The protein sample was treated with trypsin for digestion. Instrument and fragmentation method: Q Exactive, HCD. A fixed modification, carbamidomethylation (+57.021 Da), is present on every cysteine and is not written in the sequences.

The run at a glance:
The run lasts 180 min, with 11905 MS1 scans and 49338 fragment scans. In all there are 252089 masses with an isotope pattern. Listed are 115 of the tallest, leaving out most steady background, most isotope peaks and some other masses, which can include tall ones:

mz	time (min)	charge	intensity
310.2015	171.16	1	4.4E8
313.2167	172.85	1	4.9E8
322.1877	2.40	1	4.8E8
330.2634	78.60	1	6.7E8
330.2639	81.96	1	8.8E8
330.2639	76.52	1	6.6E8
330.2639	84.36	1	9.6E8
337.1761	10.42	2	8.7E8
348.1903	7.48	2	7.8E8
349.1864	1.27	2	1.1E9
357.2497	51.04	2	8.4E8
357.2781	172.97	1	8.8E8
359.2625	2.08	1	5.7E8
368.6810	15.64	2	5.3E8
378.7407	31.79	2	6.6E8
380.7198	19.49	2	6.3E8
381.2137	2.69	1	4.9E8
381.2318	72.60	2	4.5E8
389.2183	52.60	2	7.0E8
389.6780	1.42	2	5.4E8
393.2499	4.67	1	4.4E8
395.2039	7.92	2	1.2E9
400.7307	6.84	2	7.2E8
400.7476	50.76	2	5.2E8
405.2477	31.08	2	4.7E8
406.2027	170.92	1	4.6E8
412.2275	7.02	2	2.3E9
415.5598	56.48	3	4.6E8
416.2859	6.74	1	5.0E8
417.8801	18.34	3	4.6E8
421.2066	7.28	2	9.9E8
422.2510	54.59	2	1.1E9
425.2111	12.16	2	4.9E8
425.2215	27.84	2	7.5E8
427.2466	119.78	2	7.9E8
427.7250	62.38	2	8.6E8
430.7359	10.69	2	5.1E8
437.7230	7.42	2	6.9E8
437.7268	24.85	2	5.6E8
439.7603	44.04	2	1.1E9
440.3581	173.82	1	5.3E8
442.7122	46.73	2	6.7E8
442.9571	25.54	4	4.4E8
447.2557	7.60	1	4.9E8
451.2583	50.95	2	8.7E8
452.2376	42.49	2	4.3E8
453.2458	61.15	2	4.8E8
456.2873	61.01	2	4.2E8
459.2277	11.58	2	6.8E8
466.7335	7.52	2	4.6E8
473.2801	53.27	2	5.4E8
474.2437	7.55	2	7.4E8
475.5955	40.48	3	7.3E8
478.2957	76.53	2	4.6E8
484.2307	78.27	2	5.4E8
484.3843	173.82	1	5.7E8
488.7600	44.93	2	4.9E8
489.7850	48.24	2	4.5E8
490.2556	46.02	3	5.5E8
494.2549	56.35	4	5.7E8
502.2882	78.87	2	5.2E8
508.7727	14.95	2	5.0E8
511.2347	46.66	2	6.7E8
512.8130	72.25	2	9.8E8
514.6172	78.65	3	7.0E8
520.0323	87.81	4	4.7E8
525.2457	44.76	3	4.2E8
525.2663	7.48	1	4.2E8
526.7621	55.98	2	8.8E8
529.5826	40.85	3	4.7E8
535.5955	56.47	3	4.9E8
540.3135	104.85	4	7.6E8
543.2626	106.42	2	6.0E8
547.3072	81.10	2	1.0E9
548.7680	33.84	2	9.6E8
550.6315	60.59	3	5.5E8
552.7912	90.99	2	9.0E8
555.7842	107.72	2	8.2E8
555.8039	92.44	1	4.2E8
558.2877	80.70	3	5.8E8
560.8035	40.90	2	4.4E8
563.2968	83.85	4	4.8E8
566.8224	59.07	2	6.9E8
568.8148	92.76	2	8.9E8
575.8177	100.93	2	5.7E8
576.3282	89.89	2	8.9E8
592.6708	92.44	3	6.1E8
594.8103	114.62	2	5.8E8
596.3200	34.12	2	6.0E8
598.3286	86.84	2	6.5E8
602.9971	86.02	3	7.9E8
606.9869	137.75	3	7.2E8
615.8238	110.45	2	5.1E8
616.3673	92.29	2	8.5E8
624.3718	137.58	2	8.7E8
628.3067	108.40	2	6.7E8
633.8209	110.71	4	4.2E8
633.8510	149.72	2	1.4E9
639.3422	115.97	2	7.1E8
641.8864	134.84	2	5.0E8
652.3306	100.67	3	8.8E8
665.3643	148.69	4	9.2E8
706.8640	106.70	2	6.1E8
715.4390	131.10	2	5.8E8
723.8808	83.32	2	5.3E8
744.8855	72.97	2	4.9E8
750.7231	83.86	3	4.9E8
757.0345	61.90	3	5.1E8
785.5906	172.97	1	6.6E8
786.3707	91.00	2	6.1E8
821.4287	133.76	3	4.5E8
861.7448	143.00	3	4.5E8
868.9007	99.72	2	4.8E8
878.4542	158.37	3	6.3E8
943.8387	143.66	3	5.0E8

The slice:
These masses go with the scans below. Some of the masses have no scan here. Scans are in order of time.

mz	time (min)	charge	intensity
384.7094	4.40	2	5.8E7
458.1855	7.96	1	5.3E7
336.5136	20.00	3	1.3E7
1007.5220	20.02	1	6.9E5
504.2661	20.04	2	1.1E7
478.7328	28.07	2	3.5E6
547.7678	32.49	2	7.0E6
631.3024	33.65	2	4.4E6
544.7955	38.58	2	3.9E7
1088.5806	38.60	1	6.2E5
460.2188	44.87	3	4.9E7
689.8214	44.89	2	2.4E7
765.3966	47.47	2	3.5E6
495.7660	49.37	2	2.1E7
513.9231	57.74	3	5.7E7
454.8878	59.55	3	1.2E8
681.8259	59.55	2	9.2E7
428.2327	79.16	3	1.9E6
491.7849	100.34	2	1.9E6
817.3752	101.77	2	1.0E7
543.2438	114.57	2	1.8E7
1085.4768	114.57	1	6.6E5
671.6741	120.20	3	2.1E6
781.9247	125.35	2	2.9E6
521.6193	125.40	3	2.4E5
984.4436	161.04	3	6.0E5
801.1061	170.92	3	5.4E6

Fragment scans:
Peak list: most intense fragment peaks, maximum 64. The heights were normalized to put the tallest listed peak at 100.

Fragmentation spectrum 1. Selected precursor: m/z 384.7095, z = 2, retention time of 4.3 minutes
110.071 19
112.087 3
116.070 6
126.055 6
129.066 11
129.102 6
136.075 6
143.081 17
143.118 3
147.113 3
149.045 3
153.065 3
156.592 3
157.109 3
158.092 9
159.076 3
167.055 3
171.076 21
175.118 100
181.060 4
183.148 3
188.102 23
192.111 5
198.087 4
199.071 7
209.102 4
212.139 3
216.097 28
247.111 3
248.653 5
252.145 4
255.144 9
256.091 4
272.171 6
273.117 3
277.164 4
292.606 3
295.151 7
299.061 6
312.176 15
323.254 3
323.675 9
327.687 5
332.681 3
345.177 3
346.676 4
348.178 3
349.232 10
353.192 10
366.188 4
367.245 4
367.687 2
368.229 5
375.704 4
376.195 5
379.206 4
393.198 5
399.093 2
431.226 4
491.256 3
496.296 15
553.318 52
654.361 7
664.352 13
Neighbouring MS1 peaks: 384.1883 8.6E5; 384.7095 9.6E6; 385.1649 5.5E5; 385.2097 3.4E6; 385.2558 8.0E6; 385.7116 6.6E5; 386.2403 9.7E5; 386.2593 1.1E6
Candidate: NTGLAHR, likely
Marked peaks:
| m/z | ion |
|---|---|
| 175.118 | y1 |
| 312.176 | y2 |
| 496.296 | y4 |
| 248.653 | y4++ |
| 553.318 | y5 |
| 277.164 | y5++ |
| 654.361 | y6 |
| 327.687 | y6++ |
| 216.097 | b2 |
| 273.117 | b3 |
| 157.109 | y1-H2O |
| 158.092 | y1-NH3 |
| 295.151 | y2-NH3 |
| 366.188 | y3-NH3 |
| 198.087 | b2-H2O |
| 199.071 | b2-NH3 |
| 256.091 | b3-NH3 |
| 188.102 | a2 |
| 375.704 | p-H2O++ |
| 376.195 | p-NH3++ |
| 159.076 | internal TG |
| 209.102 | internal AH |
| 379.206 | internal GLAH |
| 110.071 | H immonium |
| 112.087 | R-NH3 immonium |

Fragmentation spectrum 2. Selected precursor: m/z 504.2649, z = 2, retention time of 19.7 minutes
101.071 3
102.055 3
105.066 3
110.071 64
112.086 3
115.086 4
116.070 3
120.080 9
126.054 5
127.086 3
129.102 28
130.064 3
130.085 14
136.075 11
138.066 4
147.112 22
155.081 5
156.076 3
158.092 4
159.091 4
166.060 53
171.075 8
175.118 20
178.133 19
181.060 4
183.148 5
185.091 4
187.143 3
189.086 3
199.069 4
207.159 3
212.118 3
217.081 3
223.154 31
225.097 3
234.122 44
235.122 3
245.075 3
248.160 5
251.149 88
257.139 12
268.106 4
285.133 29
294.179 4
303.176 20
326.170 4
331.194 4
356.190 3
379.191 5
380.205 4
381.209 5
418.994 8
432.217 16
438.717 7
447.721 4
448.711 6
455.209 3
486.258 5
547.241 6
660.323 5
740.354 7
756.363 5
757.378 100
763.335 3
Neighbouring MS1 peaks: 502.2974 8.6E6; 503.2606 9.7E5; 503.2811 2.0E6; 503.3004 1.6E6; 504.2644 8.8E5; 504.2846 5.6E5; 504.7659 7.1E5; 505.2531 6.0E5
Candidate: LHPLDEQR, near certain
Marked peaks:
| m/z | ion |
|---|---|
| 175.118 | y1 |
| 303.176 | y2 |
| 432.217 | y3 |
| 547.241 | y4 |
| 660.323 | y5 |
| 757.378 | y6 |
| 379.191 | y6++ |
| 447.721 | y7++ |
| 251.149 | b2 |
| 158.092 | y1-NH3 |
| 740.354 | y6-NH3 |
| 438.717 | y7-H2O++ |
| 223.154 | a2 |
| 217.081 | internal DE-CO |
| 245.075 | internal DE |
| 326.170 | internal PLD |
| 455.209 | internal PLDE |
| 101.071 | Q immonium |
| 102.055 | E immonium |
| 110.071 | H immonium |
| 112.086 | R-NH3 immonium |

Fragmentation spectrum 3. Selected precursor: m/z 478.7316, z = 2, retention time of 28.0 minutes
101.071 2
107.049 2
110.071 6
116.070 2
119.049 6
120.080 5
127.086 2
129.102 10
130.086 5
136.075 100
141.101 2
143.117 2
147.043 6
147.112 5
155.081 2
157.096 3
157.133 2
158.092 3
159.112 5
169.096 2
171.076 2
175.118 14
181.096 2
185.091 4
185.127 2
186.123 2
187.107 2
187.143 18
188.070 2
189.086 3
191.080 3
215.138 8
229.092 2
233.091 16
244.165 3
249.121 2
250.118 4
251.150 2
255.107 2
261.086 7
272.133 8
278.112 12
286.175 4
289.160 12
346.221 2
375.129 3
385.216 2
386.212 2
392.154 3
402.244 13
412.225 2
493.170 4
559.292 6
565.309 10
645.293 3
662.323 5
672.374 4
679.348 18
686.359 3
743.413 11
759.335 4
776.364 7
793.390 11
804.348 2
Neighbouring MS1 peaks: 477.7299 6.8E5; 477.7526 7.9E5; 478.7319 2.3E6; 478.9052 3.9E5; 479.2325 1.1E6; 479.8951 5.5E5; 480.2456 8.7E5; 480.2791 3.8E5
Candidate: YNNYINR, near certain
Marked peaks:
| m/z | ion |
|---|---|
| 175.118 | y1 |
| 289.160 | y2 |
| 402.244 | y3 |
| 565.309 | y4 |
| 679.348 | y5 |
| 793.390 | y6 |
| 278.112 | b2 |
| 392.154 | b3 |
| 158.092 | y1-NH3 |
| 272.133 | y2-NH3 |
| 385.216 | y3-NH3 |
| 662.323 | y5-NH3 |
| 776.364 | y6-NH3 |
| 261.086 | b2-NH3 |
| 375.129 | b3-NH3 |
| 250.118 | a2 |
| 229.092 | internal NN |
| 136.075 | Y immonium |
Probable co-eluting peptide: TLAIAQGQR, charge 2, m/z 479.28; its peaks: b2 215.138, b3 286.175, y5 559.292, y6 672.374, y7 743.413

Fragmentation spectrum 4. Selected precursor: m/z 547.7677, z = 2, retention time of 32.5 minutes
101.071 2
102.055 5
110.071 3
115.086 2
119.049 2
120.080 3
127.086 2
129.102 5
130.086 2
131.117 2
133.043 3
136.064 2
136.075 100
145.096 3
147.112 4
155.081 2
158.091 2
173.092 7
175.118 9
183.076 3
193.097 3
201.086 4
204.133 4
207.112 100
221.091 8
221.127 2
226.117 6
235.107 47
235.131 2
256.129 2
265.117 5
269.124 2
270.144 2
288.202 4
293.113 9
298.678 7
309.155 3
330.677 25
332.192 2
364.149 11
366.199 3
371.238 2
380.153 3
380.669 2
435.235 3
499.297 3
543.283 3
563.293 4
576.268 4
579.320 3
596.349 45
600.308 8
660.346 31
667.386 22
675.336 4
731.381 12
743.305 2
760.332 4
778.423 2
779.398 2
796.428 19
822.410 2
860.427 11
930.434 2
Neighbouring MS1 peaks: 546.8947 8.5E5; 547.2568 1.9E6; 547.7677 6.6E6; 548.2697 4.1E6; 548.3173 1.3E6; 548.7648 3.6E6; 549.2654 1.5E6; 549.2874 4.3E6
Candidate: AYEAPQM[Oxidation]IR, near certain
Marked peaks:
| m/z | ion |
|---|---|
| 175.118 | y1 |
| 288.202 | y2 |
| 435.235 | y3 |
| 563.293 | y4 |
| 660.346 | y5 |
| 330.677 | y5++ |
| 731.381 | y6 |
| 366.199 | y6++ |
| 860.427 | y7 |
| 235.107 | b2 |
| 364.149 | b3 |
| 158.091 | y1-NH3 |
| 371.238 | y3-CH4SO |
| 499.297 | y4-CH4SO |
| 596.349 | y5-CH4SO |
| 298.678 | y5-CH4SO++ |
| 667.386 | y6-CH4SO |
| 796.428 | y7-CH4SO |
| 207.112 | a2 |
| 173.092 | internal EA-CO |
| 183.076 | internal EA-H2O |
| 201.086 | internal EA |
| 226.117 | internal PQ |
| 265.117 | internal YE-CO |
| 293.113 | internal YE |
| 101.071 | Q immonium |
| 102.055 | E immonium |
| 136.075 | Y immonium |

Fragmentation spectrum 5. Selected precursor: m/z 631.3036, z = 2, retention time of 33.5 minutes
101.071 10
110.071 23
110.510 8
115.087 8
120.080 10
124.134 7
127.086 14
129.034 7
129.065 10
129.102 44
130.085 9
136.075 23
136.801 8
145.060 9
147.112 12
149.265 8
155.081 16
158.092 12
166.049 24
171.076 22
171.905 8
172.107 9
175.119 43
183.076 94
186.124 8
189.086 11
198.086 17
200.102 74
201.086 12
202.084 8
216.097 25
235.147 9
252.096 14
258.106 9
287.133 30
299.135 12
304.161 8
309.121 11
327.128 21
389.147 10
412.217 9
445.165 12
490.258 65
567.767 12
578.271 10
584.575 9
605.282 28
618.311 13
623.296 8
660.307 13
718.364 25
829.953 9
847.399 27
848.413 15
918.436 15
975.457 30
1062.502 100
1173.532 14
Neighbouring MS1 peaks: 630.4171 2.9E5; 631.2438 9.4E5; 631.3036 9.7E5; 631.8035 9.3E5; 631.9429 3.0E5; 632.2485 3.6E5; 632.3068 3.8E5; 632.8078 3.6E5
Candidate: AQSGAELDSVER, near certain
Marked peaks:
| m/z | ion |
|---|---|
| 175.119 | y1 |
| 304.161 | y2 |
| 490.258 | y4 |
| 605.282 | y5 |
| 718.364 | y6 |
| 847.399 | y7 |
| 918.436 | y8 |
| 975.457 | y9 |
| 1062.502 | y10 |
| 200.102 | b2 |
| 287.133 | b3 |
| 158.092 | y1-NH3 |
| 1173.532 | y11-NH3 |
| 183.076 | b2-NH3 |
| 327.128 | b4-NH3 |
| 172.107 | a2 |
| 129.065 | internal GA |
| 145.060 | internal SG |
| 198.086 | internal QS-H2O |
| 201.086 | internal AE |
| 216.097 | internal QS |
| 258.106 | internal GAE |
| 101.071 | Q immonium |

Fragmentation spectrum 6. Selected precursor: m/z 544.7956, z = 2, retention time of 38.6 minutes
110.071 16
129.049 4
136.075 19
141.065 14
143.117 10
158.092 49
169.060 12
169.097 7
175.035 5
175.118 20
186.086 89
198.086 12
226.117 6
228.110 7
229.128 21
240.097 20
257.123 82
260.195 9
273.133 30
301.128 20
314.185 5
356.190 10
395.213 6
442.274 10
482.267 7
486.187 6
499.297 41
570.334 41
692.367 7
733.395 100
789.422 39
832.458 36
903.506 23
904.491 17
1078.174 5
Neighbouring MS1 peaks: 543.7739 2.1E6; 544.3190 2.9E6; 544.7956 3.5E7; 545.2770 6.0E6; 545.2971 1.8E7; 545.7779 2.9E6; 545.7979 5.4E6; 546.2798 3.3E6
Candidate: NAAVYAGPAVR, near certain
Marked peaks:
| m/z | ion |
|---|---|
| 175.118 | y1 |
| 442.274 | y4 |
| 499.297 | y5 |
| 570.334 | y6 |
| 733.395 | y7 |
| 832.458 | y8 |
| 903.506 | y9 |
| 186.086 | b2 |
| 257.123 | b3 |
| 356.190 | b4 |
| 482.267 | y5-NH3 |
| 169.060 | b2-NH3 |
| 240.097 | b3-NH3 |
| 158.092 | a2 |
| 229.128 | a3 |
| 169.097 | internal PA |
| 226.117 | internal AGP |
| 136.075 | Y immonium |

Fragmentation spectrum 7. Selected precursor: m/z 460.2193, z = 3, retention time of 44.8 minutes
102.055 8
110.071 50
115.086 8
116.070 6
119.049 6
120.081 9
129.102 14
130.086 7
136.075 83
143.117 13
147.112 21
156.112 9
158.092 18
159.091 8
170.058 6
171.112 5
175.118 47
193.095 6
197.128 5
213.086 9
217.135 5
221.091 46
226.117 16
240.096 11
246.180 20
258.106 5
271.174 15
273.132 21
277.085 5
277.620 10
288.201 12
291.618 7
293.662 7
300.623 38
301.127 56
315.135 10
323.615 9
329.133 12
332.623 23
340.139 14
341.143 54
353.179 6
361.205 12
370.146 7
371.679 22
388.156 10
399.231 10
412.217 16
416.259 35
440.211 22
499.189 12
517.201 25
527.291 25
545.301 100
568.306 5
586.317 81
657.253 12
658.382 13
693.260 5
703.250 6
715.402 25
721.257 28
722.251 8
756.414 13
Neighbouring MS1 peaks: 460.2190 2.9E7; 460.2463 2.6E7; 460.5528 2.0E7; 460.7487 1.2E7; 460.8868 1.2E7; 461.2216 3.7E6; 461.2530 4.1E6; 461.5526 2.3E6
Candidate: HYSEM[Oxidation]GLEQLR, near certain
Marked peaks:
| m/z | ion |
|---|---|
| 175.118 | y1 |
| 288.201 | y2 |
| 416.259 | y3 |
| 545.301 | y4 |
| 658.382 | y5 |
| 715.402 | y6 |
| 301.127 | b2 |
| 388.156 | b3 |
| 517.201 | b4 |
| 332.623 | b5++ |
| 721.257 | b6 |
| 158.092 | y1-NH3 |
| 271.174 | y2-NH3 |
| 399.231 | y3-NH3 |
| 527.291 | y4-H2O |
| 370.146 | b3-H2O |
| 499.189 | b4-H2O |
| 323.615 | b5-H2O++ |
| 703.250 | b6-H2O |
| 273.132 | a2 |
| 693.260 | a6 |
| 143.117 | internal GL-CO |
| 171.112 | internal GL |
| 240.096 | internal EQ-H2O |
| 258.106 | internal EQ |
| 277.085 | internal EM[Oxidation] |
| 102.055 | E immonium |
| 110.071 | H immonium |
| 136.075 | Y immonium |

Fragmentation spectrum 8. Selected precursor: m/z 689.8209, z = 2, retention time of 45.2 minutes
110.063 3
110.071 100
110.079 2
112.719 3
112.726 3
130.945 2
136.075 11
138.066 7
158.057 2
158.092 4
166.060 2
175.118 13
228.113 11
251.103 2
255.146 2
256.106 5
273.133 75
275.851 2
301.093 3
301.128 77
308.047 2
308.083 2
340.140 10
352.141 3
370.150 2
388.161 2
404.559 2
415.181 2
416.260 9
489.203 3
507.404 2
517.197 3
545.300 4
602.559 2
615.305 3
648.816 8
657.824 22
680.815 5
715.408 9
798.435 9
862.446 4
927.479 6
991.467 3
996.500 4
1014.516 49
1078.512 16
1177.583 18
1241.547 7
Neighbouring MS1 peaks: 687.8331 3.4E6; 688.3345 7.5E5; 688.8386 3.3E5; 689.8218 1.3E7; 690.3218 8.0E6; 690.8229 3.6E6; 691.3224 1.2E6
The same neutral mass as scan 7, at another charge and at about the same time. Shared peaks include that scan's b2, b3, b4, y1, y3, y4 and y6.
Candidate: HYSEM[Oxidation]GLEQLR, near certain
Marked peaks:
| m/z | ion |
|---|---|
| 175.118 | y1 |
| 416.260 | y3 |
| 545.300 | y4 |
| 715.408 | y6 |
| 862.446 | y7 |
| 1078.512 | y9 |
| 301.128 | b2 |
| 388.161 | b3 |
| 517.197 | b4 |
| 158.092 | y1-NH3 |
| 927.479 | y8-CH4SO |
| 1014.516 | y9-CH4SO |
| 1177.583 | y10-CH4SO |
| 370.150 | b3-H2O |
| 273.133 | a2 |
| 657.824 | p-CH4SO++ |
| 680.815 | p-H2O++ |
| 251.103 | internal YS |
| 110.071 | H immonium |
| 136.075 | Y immonium |

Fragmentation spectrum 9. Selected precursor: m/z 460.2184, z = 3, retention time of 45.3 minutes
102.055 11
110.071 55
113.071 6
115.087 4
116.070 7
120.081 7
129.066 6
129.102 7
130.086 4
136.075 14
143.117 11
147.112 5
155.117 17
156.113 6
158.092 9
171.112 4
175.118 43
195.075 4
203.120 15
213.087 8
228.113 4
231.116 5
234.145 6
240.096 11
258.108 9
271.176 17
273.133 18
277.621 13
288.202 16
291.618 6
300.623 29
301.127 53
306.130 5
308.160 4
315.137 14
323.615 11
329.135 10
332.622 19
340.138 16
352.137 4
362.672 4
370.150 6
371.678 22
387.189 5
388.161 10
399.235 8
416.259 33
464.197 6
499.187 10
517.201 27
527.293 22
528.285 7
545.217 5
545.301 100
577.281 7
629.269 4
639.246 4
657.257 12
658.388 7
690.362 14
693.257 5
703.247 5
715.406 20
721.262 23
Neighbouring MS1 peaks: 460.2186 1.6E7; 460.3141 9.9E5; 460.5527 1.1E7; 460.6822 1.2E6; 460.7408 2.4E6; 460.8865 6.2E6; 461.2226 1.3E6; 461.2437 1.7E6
The same precursor as scan 7. The peaks in common include scan 7's b5++, b6, y1, y2, y3, y4, y5 and y6.
Candidate: HYSEM[Oxidation]GLEQLR, near certain
Marked peaks:
| m/z | ion |
|---|---|
| 175.118 | y1 |
| 288.202 | y2 |
| 416.259 | y3 |
| 545.301 | y4 |
| 658.388 | y5 |
| 715.406 | y6 |
| 301.127 | b2 |
| 388.161 | b3 |
| 517.201 | b4 |
| 332.622 | b5++ |
| 721.262 | b6 |
| 158.092 | y1-NH3 |
| 271.176 | y2-NH3 |
| 399.235 | y3-NH3 |
| 527.293 | y4-H2O |
| 370.150 | b3-H2O |
| 499.187 | b4-H2O |
| 323.615 | b5-H2O++ |
| 657.257 | b6-CH4SO |
| 703.247 | b6-H2O |
| 273.133 | a2 |
| 143.117 | internal GL-CO |
| 171.112 | internal GL |
| 240.096 | internal EQ-H2O |
| 258.108 | internal EQ |
| 102.055 | E immonium |
| 110.071 | H immonium |
| 136.075 | Y immonium |

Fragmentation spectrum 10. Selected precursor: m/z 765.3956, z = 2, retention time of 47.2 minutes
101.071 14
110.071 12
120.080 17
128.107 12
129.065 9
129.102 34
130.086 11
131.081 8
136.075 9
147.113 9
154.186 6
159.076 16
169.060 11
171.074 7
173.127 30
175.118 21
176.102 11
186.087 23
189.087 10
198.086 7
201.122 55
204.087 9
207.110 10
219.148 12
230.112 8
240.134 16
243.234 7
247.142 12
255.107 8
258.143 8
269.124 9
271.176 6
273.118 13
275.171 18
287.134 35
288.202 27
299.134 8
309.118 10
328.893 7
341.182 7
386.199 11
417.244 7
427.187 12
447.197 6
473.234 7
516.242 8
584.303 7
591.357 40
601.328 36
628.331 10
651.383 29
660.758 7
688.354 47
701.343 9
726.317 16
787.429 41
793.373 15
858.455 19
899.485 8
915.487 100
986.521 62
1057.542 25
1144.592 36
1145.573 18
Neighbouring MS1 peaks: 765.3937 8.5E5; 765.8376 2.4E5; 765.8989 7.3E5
Candidate: VTGQSAAGAVSPSEIR, near certain
Marked peaks:
| m/z | ion |
|---|---|
| 175.118 | y1 |
| 288.202 | y2 |
| 417.244 | y3 |
| 601.328 | y5 |
| 688.354 | y6 |
| 787.429 | y7 |
| 915.487 | y9 |
| 986.521 | y10 |
| 1144.592 | y12 |
| 201.122 | b2 |
| 258.143 | b3 |
| 386.199 | b4 |
| 473.234 | b5 |
| 271.176 | y2-NH3 |
| 584.303 | y5-NH3 |
| 240.134 | b3-H2O |
| 173.127 | a2 |
| 129.065 | internal AG |
| 131.081 | internal TG-CO |
| 159.076 | internal TG |
| 186.087 | internal GQ |
| 230.112 | internal SAA |
| 255.107 | internal GQS-H2O |
| 269.124 | internal TGQ-H2O |
| 273.118 | internal GQS |
| 287.134 | internal TGQ |
| 101.071 | Q immonium |

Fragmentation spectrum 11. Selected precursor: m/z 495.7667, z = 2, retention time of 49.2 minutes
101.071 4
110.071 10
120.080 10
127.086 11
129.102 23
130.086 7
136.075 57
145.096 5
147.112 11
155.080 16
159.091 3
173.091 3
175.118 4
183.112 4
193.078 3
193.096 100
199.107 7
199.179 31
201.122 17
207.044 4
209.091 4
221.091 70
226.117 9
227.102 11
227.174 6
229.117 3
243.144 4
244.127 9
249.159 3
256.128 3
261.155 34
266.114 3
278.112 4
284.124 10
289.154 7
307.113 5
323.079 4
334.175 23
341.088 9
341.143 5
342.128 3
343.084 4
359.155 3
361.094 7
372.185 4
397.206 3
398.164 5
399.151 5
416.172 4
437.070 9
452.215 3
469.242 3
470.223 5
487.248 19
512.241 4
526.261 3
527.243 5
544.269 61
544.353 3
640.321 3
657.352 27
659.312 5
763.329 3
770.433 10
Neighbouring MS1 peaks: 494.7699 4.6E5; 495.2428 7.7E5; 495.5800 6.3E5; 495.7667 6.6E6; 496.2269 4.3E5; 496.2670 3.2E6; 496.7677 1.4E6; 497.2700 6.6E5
Candidate: GYLIGPENK, near certain
Marked peaks:
| m/z | ion |
|---|---|
| 147.112 | y1 |
| 261.155 | y2 |
| 487.248 | y4 |
| 244.127 | y4++ |
| 544.269 | y5 |
| 657.352 | y6 |
| 770.433 | y7 |
| 221.091 | b2 |
| 334.175 | b3 |
| 129.102 | y1-H2O |
| 130.086 | y1-NH3 |
| 243.144 | y2-H2O |
| 372.185 | y3-H2O |
| 469.242 | y4-H2O |
| 470.223 | y4-NH3 |
| 526.261 | y5-H2O |
| 527.243 | y5-NH3 |
| 640.321 | y6-NH3 |
| 193.096 | a2 |
| 127.086 | internal GP-CO |
| 155.080 | internal GP |
| 199.107 | internal PE-CO |
| 199.179 | internal LI-CO |
| 209.091 | internal PE-H2O |
| 227.102 | internal PE |
| 227.174 | internal LI |
| 266.114 | internal GPE-H2O |
| 284.124 | internal GPE |
| 341.143 | internal PEN |
| 397.206 | internal IGPE |
| 398.164 | internal GPEN |
| 136.075 | Y immonium |

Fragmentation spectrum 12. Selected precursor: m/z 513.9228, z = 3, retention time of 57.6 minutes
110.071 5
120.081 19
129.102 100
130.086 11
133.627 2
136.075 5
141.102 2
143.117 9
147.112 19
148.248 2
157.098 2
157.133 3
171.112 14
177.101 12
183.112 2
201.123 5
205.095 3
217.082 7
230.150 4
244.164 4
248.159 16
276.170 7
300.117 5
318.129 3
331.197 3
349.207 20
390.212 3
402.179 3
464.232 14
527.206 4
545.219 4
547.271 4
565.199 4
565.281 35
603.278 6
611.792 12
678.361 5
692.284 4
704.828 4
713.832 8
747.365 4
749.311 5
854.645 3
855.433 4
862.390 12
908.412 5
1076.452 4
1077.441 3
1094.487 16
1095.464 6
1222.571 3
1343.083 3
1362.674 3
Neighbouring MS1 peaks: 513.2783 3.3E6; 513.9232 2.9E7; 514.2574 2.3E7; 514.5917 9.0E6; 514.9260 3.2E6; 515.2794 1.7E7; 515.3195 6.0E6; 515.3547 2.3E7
Candidate: IGFKGEDDLTDTTK, near certain
Marked peaks:
| m/z | ion |
|---|---|
| 147.112 | y1 |
| 248.159 | y2 |
| 349.207 | y3 |
| 464.232 | y4 |
| 565.281 | y5 |
| 678.361 | y6 |
| 908.412 | y8 |
| 1094.487 | y10 |
| 1222.571 | y11 |
| 611.792 | y11++ |
| 713.832 | y13++ |
| 171.112 | b2 |
| 747.365 | b7 |
| 862.390 | b8 |
| 129.102 | y1-H2O |
| 130.086 | y1-NH3 |
| 230.150 | y2-H2O |
| 331.197 | y3-H2O |
| 547.271 | y5-H2O |
| 1077.441 | y10-NH3 |
| 603.278 | y11-NH3++ |
| 704.828 | y13-H2O++ |
| 143.117 | a2 |
| 177.101 | internal GF-CO |
| 205.095 | internal GF |
| 217.082 | internal TD |
| 276.170 | internal FK |
| 300.117 | internal TDT-H2O |
| 318.129 | internal TDT |
| 390.212 | internal GFKG |
| 120.081 | F immonium |

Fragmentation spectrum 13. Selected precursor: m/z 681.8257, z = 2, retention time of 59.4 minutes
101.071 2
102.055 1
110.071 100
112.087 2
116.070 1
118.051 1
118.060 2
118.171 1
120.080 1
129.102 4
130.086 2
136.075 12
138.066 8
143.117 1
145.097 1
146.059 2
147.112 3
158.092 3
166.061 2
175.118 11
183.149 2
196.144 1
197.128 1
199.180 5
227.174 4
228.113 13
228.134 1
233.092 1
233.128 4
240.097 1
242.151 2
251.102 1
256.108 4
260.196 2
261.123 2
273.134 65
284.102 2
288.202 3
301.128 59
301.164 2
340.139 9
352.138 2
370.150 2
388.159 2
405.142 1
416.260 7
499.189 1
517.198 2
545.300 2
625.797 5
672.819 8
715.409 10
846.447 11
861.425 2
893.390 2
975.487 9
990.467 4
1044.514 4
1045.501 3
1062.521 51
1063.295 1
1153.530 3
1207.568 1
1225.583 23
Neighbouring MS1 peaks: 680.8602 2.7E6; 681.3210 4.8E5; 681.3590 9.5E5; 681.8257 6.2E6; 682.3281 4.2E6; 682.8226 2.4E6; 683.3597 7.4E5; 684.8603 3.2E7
Relative to scan 8, this peptide measures about 15.99 Da lighter. Shared peaks include scan 8's b2, b3, b4, y1, y3, y4 and y6. Moved by the same mass: that scan's y7 to 846.447, y9 to 1062.521.
Candidate: HYSEMGLEQLR, near certain
Marked peaks:
| m/z | ion |
|---|---|
| 175.118 | y1 |
| 288.202 | y2 |
| 416.260 | y3 |
| 545.300 | y4 |
| 715.409 | y6 |
| 846.447 | y7 |
| 975.487 | y8 |
| 1062.521 | y9 |
| 1225.583 | y10 |
| 301.128 | b2 |
| 388.159 | b3 |
| 517.198 | b4 |
| 158.092 | y1-NH3 |
| 1044.514 | y9-H2O |
| 1045.501 | y9-NH3 |
| 1207.568 | y10-H2O |
| 370.150 | b3-H2O |
| 499.189 | b4-H2O |
| 273.134 | a2 |
| 672.819 | p-H2O++ |
| 233.092 | internal YS-H2O |
| 242.151 | internal QL |
| 251.102 | internal YS |
| 405.142 | internal SEMG |
| 101.071 | Q immonium |
| 102.055 | E immonium |
| 110.071 | H immonium |
| 112.087 | R-NH3 immonium |
| 136.075 | Y immonium |

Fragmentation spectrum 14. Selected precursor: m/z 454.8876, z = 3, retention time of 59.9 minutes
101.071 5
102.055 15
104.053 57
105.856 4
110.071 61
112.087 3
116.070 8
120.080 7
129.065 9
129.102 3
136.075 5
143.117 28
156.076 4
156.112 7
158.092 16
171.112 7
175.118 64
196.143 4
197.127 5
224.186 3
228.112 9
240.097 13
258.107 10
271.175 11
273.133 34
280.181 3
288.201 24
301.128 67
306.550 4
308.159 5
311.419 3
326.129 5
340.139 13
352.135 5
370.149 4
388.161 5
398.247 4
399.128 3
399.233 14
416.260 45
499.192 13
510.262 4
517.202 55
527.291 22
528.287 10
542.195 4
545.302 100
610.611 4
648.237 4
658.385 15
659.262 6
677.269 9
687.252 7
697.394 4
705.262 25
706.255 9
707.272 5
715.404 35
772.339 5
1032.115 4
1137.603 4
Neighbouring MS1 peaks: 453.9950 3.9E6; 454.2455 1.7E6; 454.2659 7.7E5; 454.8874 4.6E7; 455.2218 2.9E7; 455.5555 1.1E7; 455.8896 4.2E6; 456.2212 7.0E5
Same neutral mass as scan 13, at another charge and at about the same time. Shared peaks include scan 13's b2, b3, b4, y1, y2, y3, y4 and y6.
Candidate: HYSEMGLEQLR, near certain
Marked peaks:
| m/z | ion |
|---|---|
| 175.118 | y1 |
| 288.201 | y2 |
| 416.260 | y3 |
| 545.302 | y4 |
| 658.385 | y5 |
| 715.404 | y6 |
| 301.128 | b2 |
| 388.161 | b3 |
| 517.202 | b4 |
| 648.237 | b5 |
| 705.262 | b6 |
| 158.092 | y1-NH3 |
| 271.175 | y2-NH3 |
| 398.247 | y3-H2O |
| 399.233 | y3-NH3 |
| 527.291 | y4-H2O |
| 697.394 | y6-H2O |
| 370.149 | b3-H2O |
| 499.192 | b4-H2O |
| 687.252 | b6-H2O |
| 273.133 | a2 |
| 677.269 | a6 |
| 143.117 | internal GL-CO |
| 171.112 | internal GL |
| 240.097 | internal EQ-H2O |
| 258.107 | internal EQ |
| 101.071 | Q immonium |
| 102.055 | E immonium |
| 104.053 | M immonium |
| 110.071 | H immonium |
| 112.087 | R-NH3 immonium |
| 136.075 | Y immonium |

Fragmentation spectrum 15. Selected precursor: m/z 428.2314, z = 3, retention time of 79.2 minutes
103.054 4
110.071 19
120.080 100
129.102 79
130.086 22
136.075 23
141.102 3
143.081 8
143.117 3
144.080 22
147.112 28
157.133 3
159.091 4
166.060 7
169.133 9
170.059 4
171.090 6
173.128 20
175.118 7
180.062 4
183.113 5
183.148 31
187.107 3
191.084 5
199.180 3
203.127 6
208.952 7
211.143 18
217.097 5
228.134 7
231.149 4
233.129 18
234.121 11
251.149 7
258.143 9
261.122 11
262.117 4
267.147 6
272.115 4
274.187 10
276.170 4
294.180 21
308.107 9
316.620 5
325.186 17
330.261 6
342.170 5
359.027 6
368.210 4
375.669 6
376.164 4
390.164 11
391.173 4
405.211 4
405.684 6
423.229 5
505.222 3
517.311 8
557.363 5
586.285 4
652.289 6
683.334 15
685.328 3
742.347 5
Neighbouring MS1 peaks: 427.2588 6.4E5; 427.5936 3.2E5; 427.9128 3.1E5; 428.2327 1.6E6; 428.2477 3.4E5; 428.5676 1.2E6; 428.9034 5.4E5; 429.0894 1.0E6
Candidate: PLNFKPYEFK, near certain
Marked peaks:
| m/z | ion |
|---|---|
| 147.112 | y1 |
| 294.180 | y2 |
| 586.285 | y4 |
| 683.334 | y5 |
| 342.170 | y5++ |
| 211.143 | b2 |
| 325.186 | b3 |
| 129.102 | y1-H2O |
| 130.086 | y1-NH3 |
| 276.170 | y2-H2O |
| 405.211 | y3-H2O |
| 183.148 | a2 |
| 228.134 | internal LN |
| 233.129 | internal PY-CO |
| 234.121 | internal NF-CO |
| 261.122 | internal PY |
| 262.117 | internal NF |
| 390.164 | internal PYE |
| 120.080 | F immonium |
| 136.075 | Y immonium |

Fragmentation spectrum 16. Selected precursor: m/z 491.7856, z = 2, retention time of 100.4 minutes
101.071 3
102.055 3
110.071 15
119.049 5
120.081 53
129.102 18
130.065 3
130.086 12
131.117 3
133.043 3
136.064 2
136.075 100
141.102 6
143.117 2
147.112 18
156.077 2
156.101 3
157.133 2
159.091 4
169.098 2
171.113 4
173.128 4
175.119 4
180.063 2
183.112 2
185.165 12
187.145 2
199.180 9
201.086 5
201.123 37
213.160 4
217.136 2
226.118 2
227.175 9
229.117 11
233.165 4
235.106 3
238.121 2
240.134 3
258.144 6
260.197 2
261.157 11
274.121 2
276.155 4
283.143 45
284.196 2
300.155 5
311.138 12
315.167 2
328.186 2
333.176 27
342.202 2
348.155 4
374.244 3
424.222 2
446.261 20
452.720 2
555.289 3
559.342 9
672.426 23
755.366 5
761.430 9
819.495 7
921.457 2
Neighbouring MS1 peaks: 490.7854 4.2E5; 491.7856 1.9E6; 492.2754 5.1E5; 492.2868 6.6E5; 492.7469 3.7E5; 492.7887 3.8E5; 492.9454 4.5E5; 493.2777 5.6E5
Candidate: YFLLIGEK, near certain
Marked peaks:
| m/z | ion |
|---|---|
| 147.112 | y1 |
| 276.155 | y2 |
| 333.176 | y3 |
| 446.261 | y4 |
| 559.342 | y5 |
| 672.426 | y6 |
| 819.495 | y7 |
| 311.138 | b2 |
| 424.222 | b3 |
| 129.102 | y1-H2O |
| 130.086 | y1-NH3 |
| 258.144 | y2-H2O |
| 315.167 | y3-H2O |
| 283.143 | a2 |
| 143.117 | internal IG-CO |
| 171.113 | internal IG |
| 199.180 | internal LL-CO |
| 227.175 | internal LL |
| 233.165 | internal FL-CO |
| 261.157 | internal FL |
| 284.196 | internal LIG |
| 300.155 | internal IGE |
| 374.244 | internal FLL |
| 102.055 | E immonium |
| 120.081 | F immonium |
| 136.075 | Y immonium |

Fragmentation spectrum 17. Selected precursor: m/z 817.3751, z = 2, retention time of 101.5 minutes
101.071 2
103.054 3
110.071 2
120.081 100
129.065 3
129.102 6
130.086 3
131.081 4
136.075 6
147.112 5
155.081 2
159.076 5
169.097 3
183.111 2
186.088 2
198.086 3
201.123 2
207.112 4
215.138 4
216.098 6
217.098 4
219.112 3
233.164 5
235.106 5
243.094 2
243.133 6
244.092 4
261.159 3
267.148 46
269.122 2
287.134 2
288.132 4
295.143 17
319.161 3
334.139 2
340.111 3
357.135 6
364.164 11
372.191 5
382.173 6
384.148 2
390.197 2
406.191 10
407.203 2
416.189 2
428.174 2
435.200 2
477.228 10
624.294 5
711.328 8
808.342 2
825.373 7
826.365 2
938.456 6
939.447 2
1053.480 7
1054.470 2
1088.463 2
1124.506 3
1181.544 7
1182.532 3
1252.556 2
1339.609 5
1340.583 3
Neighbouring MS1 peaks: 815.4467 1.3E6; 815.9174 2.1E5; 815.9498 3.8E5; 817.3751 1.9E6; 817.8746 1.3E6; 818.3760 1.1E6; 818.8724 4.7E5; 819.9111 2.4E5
Candidate: FFSAGADLNSFASGDK, near certain
Marked peaks:
| m/z | ion |
|---|---|
| 147.112 | y1 |
| 319.161 | y3 |
| 406.191 | y4 |
| 477.228 | y5 |
| 624.294 | y6 |
| 711.328 | y7 |
| 825.373 | y8 |
| 938.456 | y9 |
| 1053.480 | y10 |
| 1124.506 | y11 |
| 1181.544 | y12 |
| 1339.609 | y14 |
| 295.143 | b2 |
| 382.173 | b3 |
| 129.102 | y1-H2O |
| 130.086 | y1-NH3 |
| 808.342 | y8-NH3 |
| 364.164 | b3-H2O |
| 435.200 | b4-H2O |
| 267.148 | a2 |
| 101.071 | internal AG-CO |
| 129.065 | internal AG |
| 131.081 | internal SA-CO |
| 159.076 | internal SA |
| 198.086 | internal SAG-H2O |
| 207.112 | internal FS-CO |
| 216.098 | internal SAG |
| 217.098 | internal FS-H2O |
| 219.112 | internal FA |
| 235.106 | internal FS |
| 244.092 | internal GAD |
| 287.134 | internal SAGA |
| 120.081 | F immonium |

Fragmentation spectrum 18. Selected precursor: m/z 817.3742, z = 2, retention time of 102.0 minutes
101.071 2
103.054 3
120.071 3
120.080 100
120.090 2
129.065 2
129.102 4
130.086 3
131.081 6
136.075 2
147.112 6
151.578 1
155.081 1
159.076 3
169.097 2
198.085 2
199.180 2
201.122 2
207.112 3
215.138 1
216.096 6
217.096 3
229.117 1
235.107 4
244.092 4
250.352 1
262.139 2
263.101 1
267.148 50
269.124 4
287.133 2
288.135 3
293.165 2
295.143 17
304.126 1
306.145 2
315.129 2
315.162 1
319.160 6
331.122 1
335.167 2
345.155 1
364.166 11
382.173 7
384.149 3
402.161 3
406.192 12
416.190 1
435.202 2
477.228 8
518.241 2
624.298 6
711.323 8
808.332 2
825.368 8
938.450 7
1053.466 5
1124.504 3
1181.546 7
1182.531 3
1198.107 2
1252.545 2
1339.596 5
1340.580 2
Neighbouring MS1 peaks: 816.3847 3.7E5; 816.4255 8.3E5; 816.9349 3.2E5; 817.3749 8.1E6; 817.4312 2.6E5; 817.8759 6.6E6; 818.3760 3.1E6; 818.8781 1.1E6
The same precursor as scan 17. The peaks in common include scan 17's y6, y7, y8, y9, y10, y11, y12 and y14.
Candidate: FFSAGADLNSFASGDK, near certain
Marked peaks:
| m/z | ion |
|---|---|
| 147.112 | y1 |
| 262.139 | y2 |
| 319.160 | y3 |
| 406.192 | y4 |
| 477.228 | y5 |
| 624.298 | y6 |
| 711.323 | y7 |
| 825.368 | y8 |
| 938.450 | y9 |
| 1053.466 | y10 |
| 1124.504 | y11 |
| 1181.546 | y12 |
| 1339.596 | y14 |
| 295.143 | b2 |
| 382.173 | b3 |
| 129.102 | y1-H2O |
| 130.086 | y1-NH3 |
| 808.332 | y8-NH3 |
| 518.241 | y10-H2O++ |
| 364.166 | b3-H2O |
| 435.202 | b4-H2O |
| 267.148 | a2 |
| 101.071 | internal AG-CO |
| 129.065 | internal AG |
| 131.081 | internal SA-CO |
| 159.076 | internal SA |
| 198.085 | internal SAG-H2O |
| 201.122 | internal DL-CO |
| 207.112 | internal FS-CO |
| 216.096 | internal SAG |
| 217.096 | internal FS-H2O |
| 229.117 | internal DL |
| 235.107 | internal FS |
| 244.092 | internal GAD |
| 287.133 | internal SAGA |
| 288.135 | internal FSA-H2O |
| 306.145 | internal FSA |
| 315.129 | internal AGAD |
| 315.162 | internal LNS |
| 331.122 | internal ASGD |
| 120.080 | F immonium |

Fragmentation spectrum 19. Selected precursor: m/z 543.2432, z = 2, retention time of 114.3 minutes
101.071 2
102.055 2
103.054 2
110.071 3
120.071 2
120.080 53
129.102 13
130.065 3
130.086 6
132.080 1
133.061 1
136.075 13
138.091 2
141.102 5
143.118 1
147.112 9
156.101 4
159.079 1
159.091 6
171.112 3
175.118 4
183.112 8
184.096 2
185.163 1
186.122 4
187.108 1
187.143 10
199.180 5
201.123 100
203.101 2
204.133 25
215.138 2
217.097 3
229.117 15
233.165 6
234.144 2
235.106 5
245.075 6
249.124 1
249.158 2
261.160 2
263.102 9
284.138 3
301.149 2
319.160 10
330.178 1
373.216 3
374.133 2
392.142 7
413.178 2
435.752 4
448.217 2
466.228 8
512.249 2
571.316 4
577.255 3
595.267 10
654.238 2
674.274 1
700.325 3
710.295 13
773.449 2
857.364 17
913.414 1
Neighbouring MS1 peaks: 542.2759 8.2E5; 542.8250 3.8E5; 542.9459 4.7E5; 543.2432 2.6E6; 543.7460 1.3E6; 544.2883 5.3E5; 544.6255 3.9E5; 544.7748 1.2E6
Candidate: DLFDEFDGK, near certain
Marked peaks:
| m/z | ion |
|---|---|
| 147.112 | y1 |
| 204.133 | y2 |
| 319.160 | y3 |
| 466.228 | y4 |
| 595.267 | y5 |
| 710.295 | y6 |
| 857.364 | y7 |
| 229.117 | b2 |
| 129.102 | y1-H2O |
| 130.086 | y1-NH3 |
| 186.122 | y2-H2O |
| 187.108 | y2-NH3 |
| 301.149 | y3-H2O |
| 448.217 | y4-H2O |
| 577.255 | y5-H2O |
| 201.123 | a2 |
| 233.165 | internal LF-CO |
| 235.106 | internal FD-CO |
| 245.075 | internal DE |
| 261.160 | internal LF |
| 263.102 | internal FD |
| 374.133 | internal FDE-H2O |
| 392.142 | internal FDE |
| 102.055 | E immonium |
| 120.080 | F immonium |

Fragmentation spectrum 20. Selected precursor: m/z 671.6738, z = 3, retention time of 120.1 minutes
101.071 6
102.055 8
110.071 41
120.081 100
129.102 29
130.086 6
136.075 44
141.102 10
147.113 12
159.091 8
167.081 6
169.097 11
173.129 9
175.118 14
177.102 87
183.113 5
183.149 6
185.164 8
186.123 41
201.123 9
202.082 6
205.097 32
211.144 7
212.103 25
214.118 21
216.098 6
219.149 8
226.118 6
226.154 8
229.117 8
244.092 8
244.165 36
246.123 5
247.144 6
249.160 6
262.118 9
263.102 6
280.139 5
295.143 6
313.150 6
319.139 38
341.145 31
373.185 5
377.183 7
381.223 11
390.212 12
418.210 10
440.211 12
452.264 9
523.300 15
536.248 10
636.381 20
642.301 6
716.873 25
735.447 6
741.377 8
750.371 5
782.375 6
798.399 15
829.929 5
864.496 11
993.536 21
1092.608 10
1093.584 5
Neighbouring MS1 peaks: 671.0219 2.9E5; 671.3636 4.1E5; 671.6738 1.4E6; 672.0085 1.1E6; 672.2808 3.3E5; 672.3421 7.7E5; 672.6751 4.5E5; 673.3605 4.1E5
Candidate: GFNVYPNEVEEVLAAHPK, near certain
Marked peaks:
| m/z | ion |
|---|---|
| 147.113 | y1 |
| 244.165 | y2 |
| 381.223 | y3 |
| 452.264 | y4 |
| 523.300 | y5 |
| 636.381 | y6 |
| 735.447 | y7 |
| 864.496 | y8 |
| 993.536 | y9 |
| 1092.608 | y10 |
| 716.873 | y13++ |
| 798.399 | y14++ |
| 205.097 | b2 |
| 319.139 | b3 |
| 418.210 | b4 |
| 129.102 | y1-H2O |
| 130.086 | y1-NH3 |
| 226.154 | y2-H2O |
| 177.102 | a2 |
| 390.212 | a4 |
| 186.123 | internal NV-CO |
| 201.123 | internal EV-CO |
| 212.103 | internal PN |
| 214.118 | internal NV |
| 216.098 | internal NE-CO |
| 229.117 | internal EV |
| 244.092 | internal NE |
| 262.118 | internal FN |
| 280.139 | internal AAH |
| 341.145 | internal PNE |
| 377.183 | internal NVY |
| 440.211 | internal PNEV |
| 102.055 | E immonium |
| 110.071 | H immonium |
| 120.081 | F immonium |
| 136.075 | Y immonium |

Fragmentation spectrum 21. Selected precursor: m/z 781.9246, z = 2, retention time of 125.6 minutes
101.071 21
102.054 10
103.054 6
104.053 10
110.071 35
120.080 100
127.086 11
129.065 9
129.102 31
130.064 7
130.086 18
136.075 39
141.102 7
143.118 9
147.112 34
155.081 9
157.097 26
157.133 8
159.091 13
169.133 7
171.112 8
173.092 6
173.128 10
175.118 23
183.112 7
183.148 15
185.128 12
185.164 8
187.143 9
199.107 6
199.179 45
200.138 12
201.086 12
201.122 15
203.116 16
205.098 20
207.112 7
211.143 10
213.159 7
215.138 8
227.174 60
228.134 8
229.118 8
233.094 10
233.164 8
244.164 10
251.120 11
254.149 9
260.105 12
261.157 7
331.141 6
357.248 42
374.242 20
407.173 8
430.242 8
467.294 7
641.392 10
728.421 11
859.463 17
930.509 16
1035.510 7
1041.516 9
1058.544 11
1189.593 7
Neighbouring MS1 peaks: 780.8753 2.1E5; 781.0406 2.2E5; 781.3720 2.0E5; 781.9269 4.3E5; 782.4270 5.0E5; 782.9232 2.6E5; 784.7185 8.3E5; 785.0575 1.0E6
Candidate: LLFMQAMSGVQPIK, near certain
Marked peaks:
| m/z | ion |
|---|---|
| 147.112 | y1 |
| 357.248 | y3 |
| 641.392 | y6 |
| 728.421 | y7 |
| 859.463 | y8 |
| 430.242 | y8++ |
| 930.509 | y9 |
| 1058.544 | y10 |
| 1189.593 | y11 |
| 227.174 | b2 |
| 374.242 | b3 |
| 129.102 | y1-H2O |
| 130.086 | y1-NH3 |
| 467.294 | y4-H2O |
| 1041.516 | y10-NH3 |
| 199.179 | a2 |
| 157.097 | internal GV |
| 183.148 | internal PI-CO |
| 200.138 | internal VQ-CO |
| 211.143 | internal PI |
| 228.134 | internal VQ |
| 233.164 | internal LF-CO |
| 260.105 | internal MQ |
| 261.157 | internal LF |
| 331.141 | internal MQA |
| 407.173 | internal FMQ |
| 101.071 | Q immonium |
| 104.053 | M immonium |
| 120.080 | F immonium |

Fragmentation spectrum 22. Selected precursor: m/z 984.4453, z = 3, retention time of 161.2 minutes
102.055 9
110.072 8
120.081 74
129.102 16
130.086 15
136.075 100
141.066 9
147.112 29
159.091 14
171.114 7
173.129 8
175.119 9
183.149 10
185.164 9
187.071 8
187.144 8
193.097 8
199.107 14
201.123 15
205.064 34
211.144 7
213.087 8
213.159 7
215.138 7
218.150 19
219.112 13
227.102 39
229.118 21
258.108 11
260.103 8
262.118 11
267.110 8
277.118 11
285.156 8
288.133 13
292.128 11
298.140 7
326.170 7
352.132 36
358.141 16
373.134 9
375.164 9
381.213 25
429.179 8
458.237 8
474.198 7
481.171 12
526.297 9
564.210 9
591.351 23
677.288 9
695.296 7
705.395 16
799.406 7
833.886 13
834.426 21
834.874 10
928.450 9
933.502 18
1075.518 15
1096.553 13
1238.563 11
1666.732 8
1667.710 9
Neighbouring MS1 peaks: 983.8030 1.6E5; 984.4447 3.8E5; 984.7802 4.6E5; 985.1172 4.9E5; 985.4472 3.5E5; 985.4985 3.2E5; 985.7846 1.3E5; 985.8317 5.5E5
Candidate: M[Oxidation]GFETLVEAGYAPEMAYFECLHELK, very likely
Marked peaks:
| m/z | ion |
|---|---|
| 147.112 | y1 |
| 526.297 | y4 |
| 799.406 | y6 |
| 928.450 | y7 |
| 1075.518 | y8 |
| 1238.563 | y9 |
| 1666.732 | y13 |
| 833.886 | y13++ |
| 205.064 | b2 |
| 352.132 | b3 |
| 481.171 | b4 |
| 695.296 | b6 |
| 129.102 | y1-H2O |
| 130.086 | y1-NH3 |
| 141.066 | b2-CH4SO |
| 288.133 | b3-CH4SO |
| 564.210 | b5-H2O |
| 677.288 | b6-H2O |
| 185.164 | internal LV-CO |
| 187.144 | internal TL-CO |
| 199.107 | internal PE-CO |
| 201.123 | internal VE-CO |
| 213.159 | internal LV |
| 215.138 | internal TL |
| 227.102 | internal PE |
| 229.118 | internal VE |
| 258.108 | internal EAG |
| 267.110 | internal HE |
| 277.118 | internal FE |
| 292.128 | internal AGY |
| 298.140 | internal APE |
| 358.141 | internal PEM |
| 429.179 | internal APEM |
| 102.055 | E immonium |
| 110.072 | H immonium |
| 120.081 | F immonium |
| 136.075 | Y immonium |

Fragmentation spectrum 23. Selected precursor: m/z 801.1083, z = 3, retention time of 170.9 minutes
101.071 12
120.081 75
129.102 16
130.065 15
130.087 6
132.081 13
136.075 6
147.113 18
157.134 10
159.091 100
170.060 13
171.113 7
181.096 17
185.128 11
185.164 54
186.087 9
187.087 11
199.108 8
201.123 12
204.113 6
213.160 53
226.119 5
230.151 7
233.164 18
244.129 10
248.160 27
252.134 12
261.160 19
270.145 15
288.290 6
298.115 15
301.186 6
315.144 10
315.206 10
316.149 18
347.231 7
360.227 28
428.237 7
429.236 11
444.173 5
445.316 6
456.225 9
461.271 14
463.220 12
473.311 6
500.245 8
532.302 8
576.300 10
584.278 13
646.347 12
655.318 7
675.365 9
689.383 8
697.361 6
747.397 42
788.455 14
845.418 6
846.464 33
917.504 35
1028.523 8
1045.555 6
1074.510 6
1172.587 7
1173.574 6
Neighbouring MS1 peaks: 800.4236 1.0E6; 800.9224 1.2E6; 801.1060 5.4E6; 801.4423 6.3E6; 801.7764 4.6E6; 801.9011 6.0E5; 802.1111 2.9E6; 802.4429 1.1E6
Candidate: VLFLSDILPTAWQAVTNANVTK, near certain
Marked peaks:
| m/z | ion |
|---|---|
| 147.113 | y1 |
| 248.160 | y2 |
| 347.231 | y3 |
| 461.271 | y4 |
| 532.302 | y5 |
| 646.347 | y6 |
| 747.397 | y7 |
| 846.464 | y8 |
| 917.504 | y9 |
| 1045.555 | y10 |
| 213.160 | b2 |
| 360.227 | b3 |
| 473.311 | b4 |
| 675.365 | b6 |
| 788.455 | b7 |
| 129.102 | y1-H2O |
| 130.087 | y1-NH3 |
| 230.151 | y2-H2O |
| 1028.523 | y10-NH3 |
| 185.164 | a2 |
| 445.316 | a4 |
| 171.113 | internal AV |
| 181.096 | internal PT-H2O |
| 186.087 | internal NA |
| 199.108 | internal PT |
| 201.123 | internal LS |
| 233.164 | internal LF-CO |
| 252.134 | internal PTA-H2O |
| 261.160 | internal LF |
| 270.145 | internal PTA |
| 315.144 | internal WQ |
| 316.149 | internal LSD |
| 429.236 | internal LSDI |
| 456.225 | internal PTAW |
| 463.220 | internal FLSD |
| 584.278 | internal PTAWQ |
| 655.318 | internal PTAWQA |
| 101.071 | Q immonium |
| 120.081 | F immonium |
| 159.091 | W immonium |

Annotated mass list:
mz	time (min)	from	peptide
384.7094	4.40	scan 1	NTGLAHR (uncertain)
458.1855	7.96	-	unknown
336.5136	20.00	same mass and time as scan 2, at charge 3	LHPLDEQR
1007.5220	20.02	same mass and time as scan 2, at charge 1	LHPLDEQR
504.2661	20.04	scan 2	LHPLDEQR
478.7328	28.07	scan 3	YNNYINR
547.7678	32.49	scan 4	AYEAPQM[Oxidation]IR
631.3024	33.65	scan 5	AQSGAELDSVER
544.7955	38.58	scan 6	NAAVYAGPAVR
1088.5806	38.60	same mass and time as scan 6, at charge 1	NAAVYAGPAVR
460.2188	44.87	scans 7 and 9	HYSEM[Oxidation]GLEQLR
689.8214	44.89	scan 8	HYSEM[Oxidation]GLEQLR
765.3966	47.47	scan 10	VTGQSAAGAVSPSEIR
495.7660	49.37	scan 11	GYLIGPENK
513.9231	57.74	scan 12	IGFKGEDDLTDTTK
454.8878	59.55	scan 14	HYSEMGLEQLR
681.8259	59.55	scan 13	HYSEMGLEQLR
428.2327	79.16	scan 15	PLNFKPYEFK
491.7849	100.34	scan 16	YFLLIGEK
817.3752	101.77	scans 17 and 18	FFSAGADLNSFASGDK
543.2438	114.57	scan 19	DLFDEFDGK
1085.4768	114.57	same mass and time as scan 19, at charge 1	DLFDEFDGK
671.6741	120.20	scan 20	GFNVYPNEVEEVLAAHPK
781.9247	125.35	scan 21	LLFMQAMSGVQPIK
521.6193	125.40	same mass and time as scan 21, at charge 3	LLFMQAMSGVQPIK
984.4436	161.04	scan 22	M[Oxidation]GFETLVEAGYAPEMAYFECLHELK
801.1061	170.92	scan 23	VLFLSDILPTAWQAVTNANVTK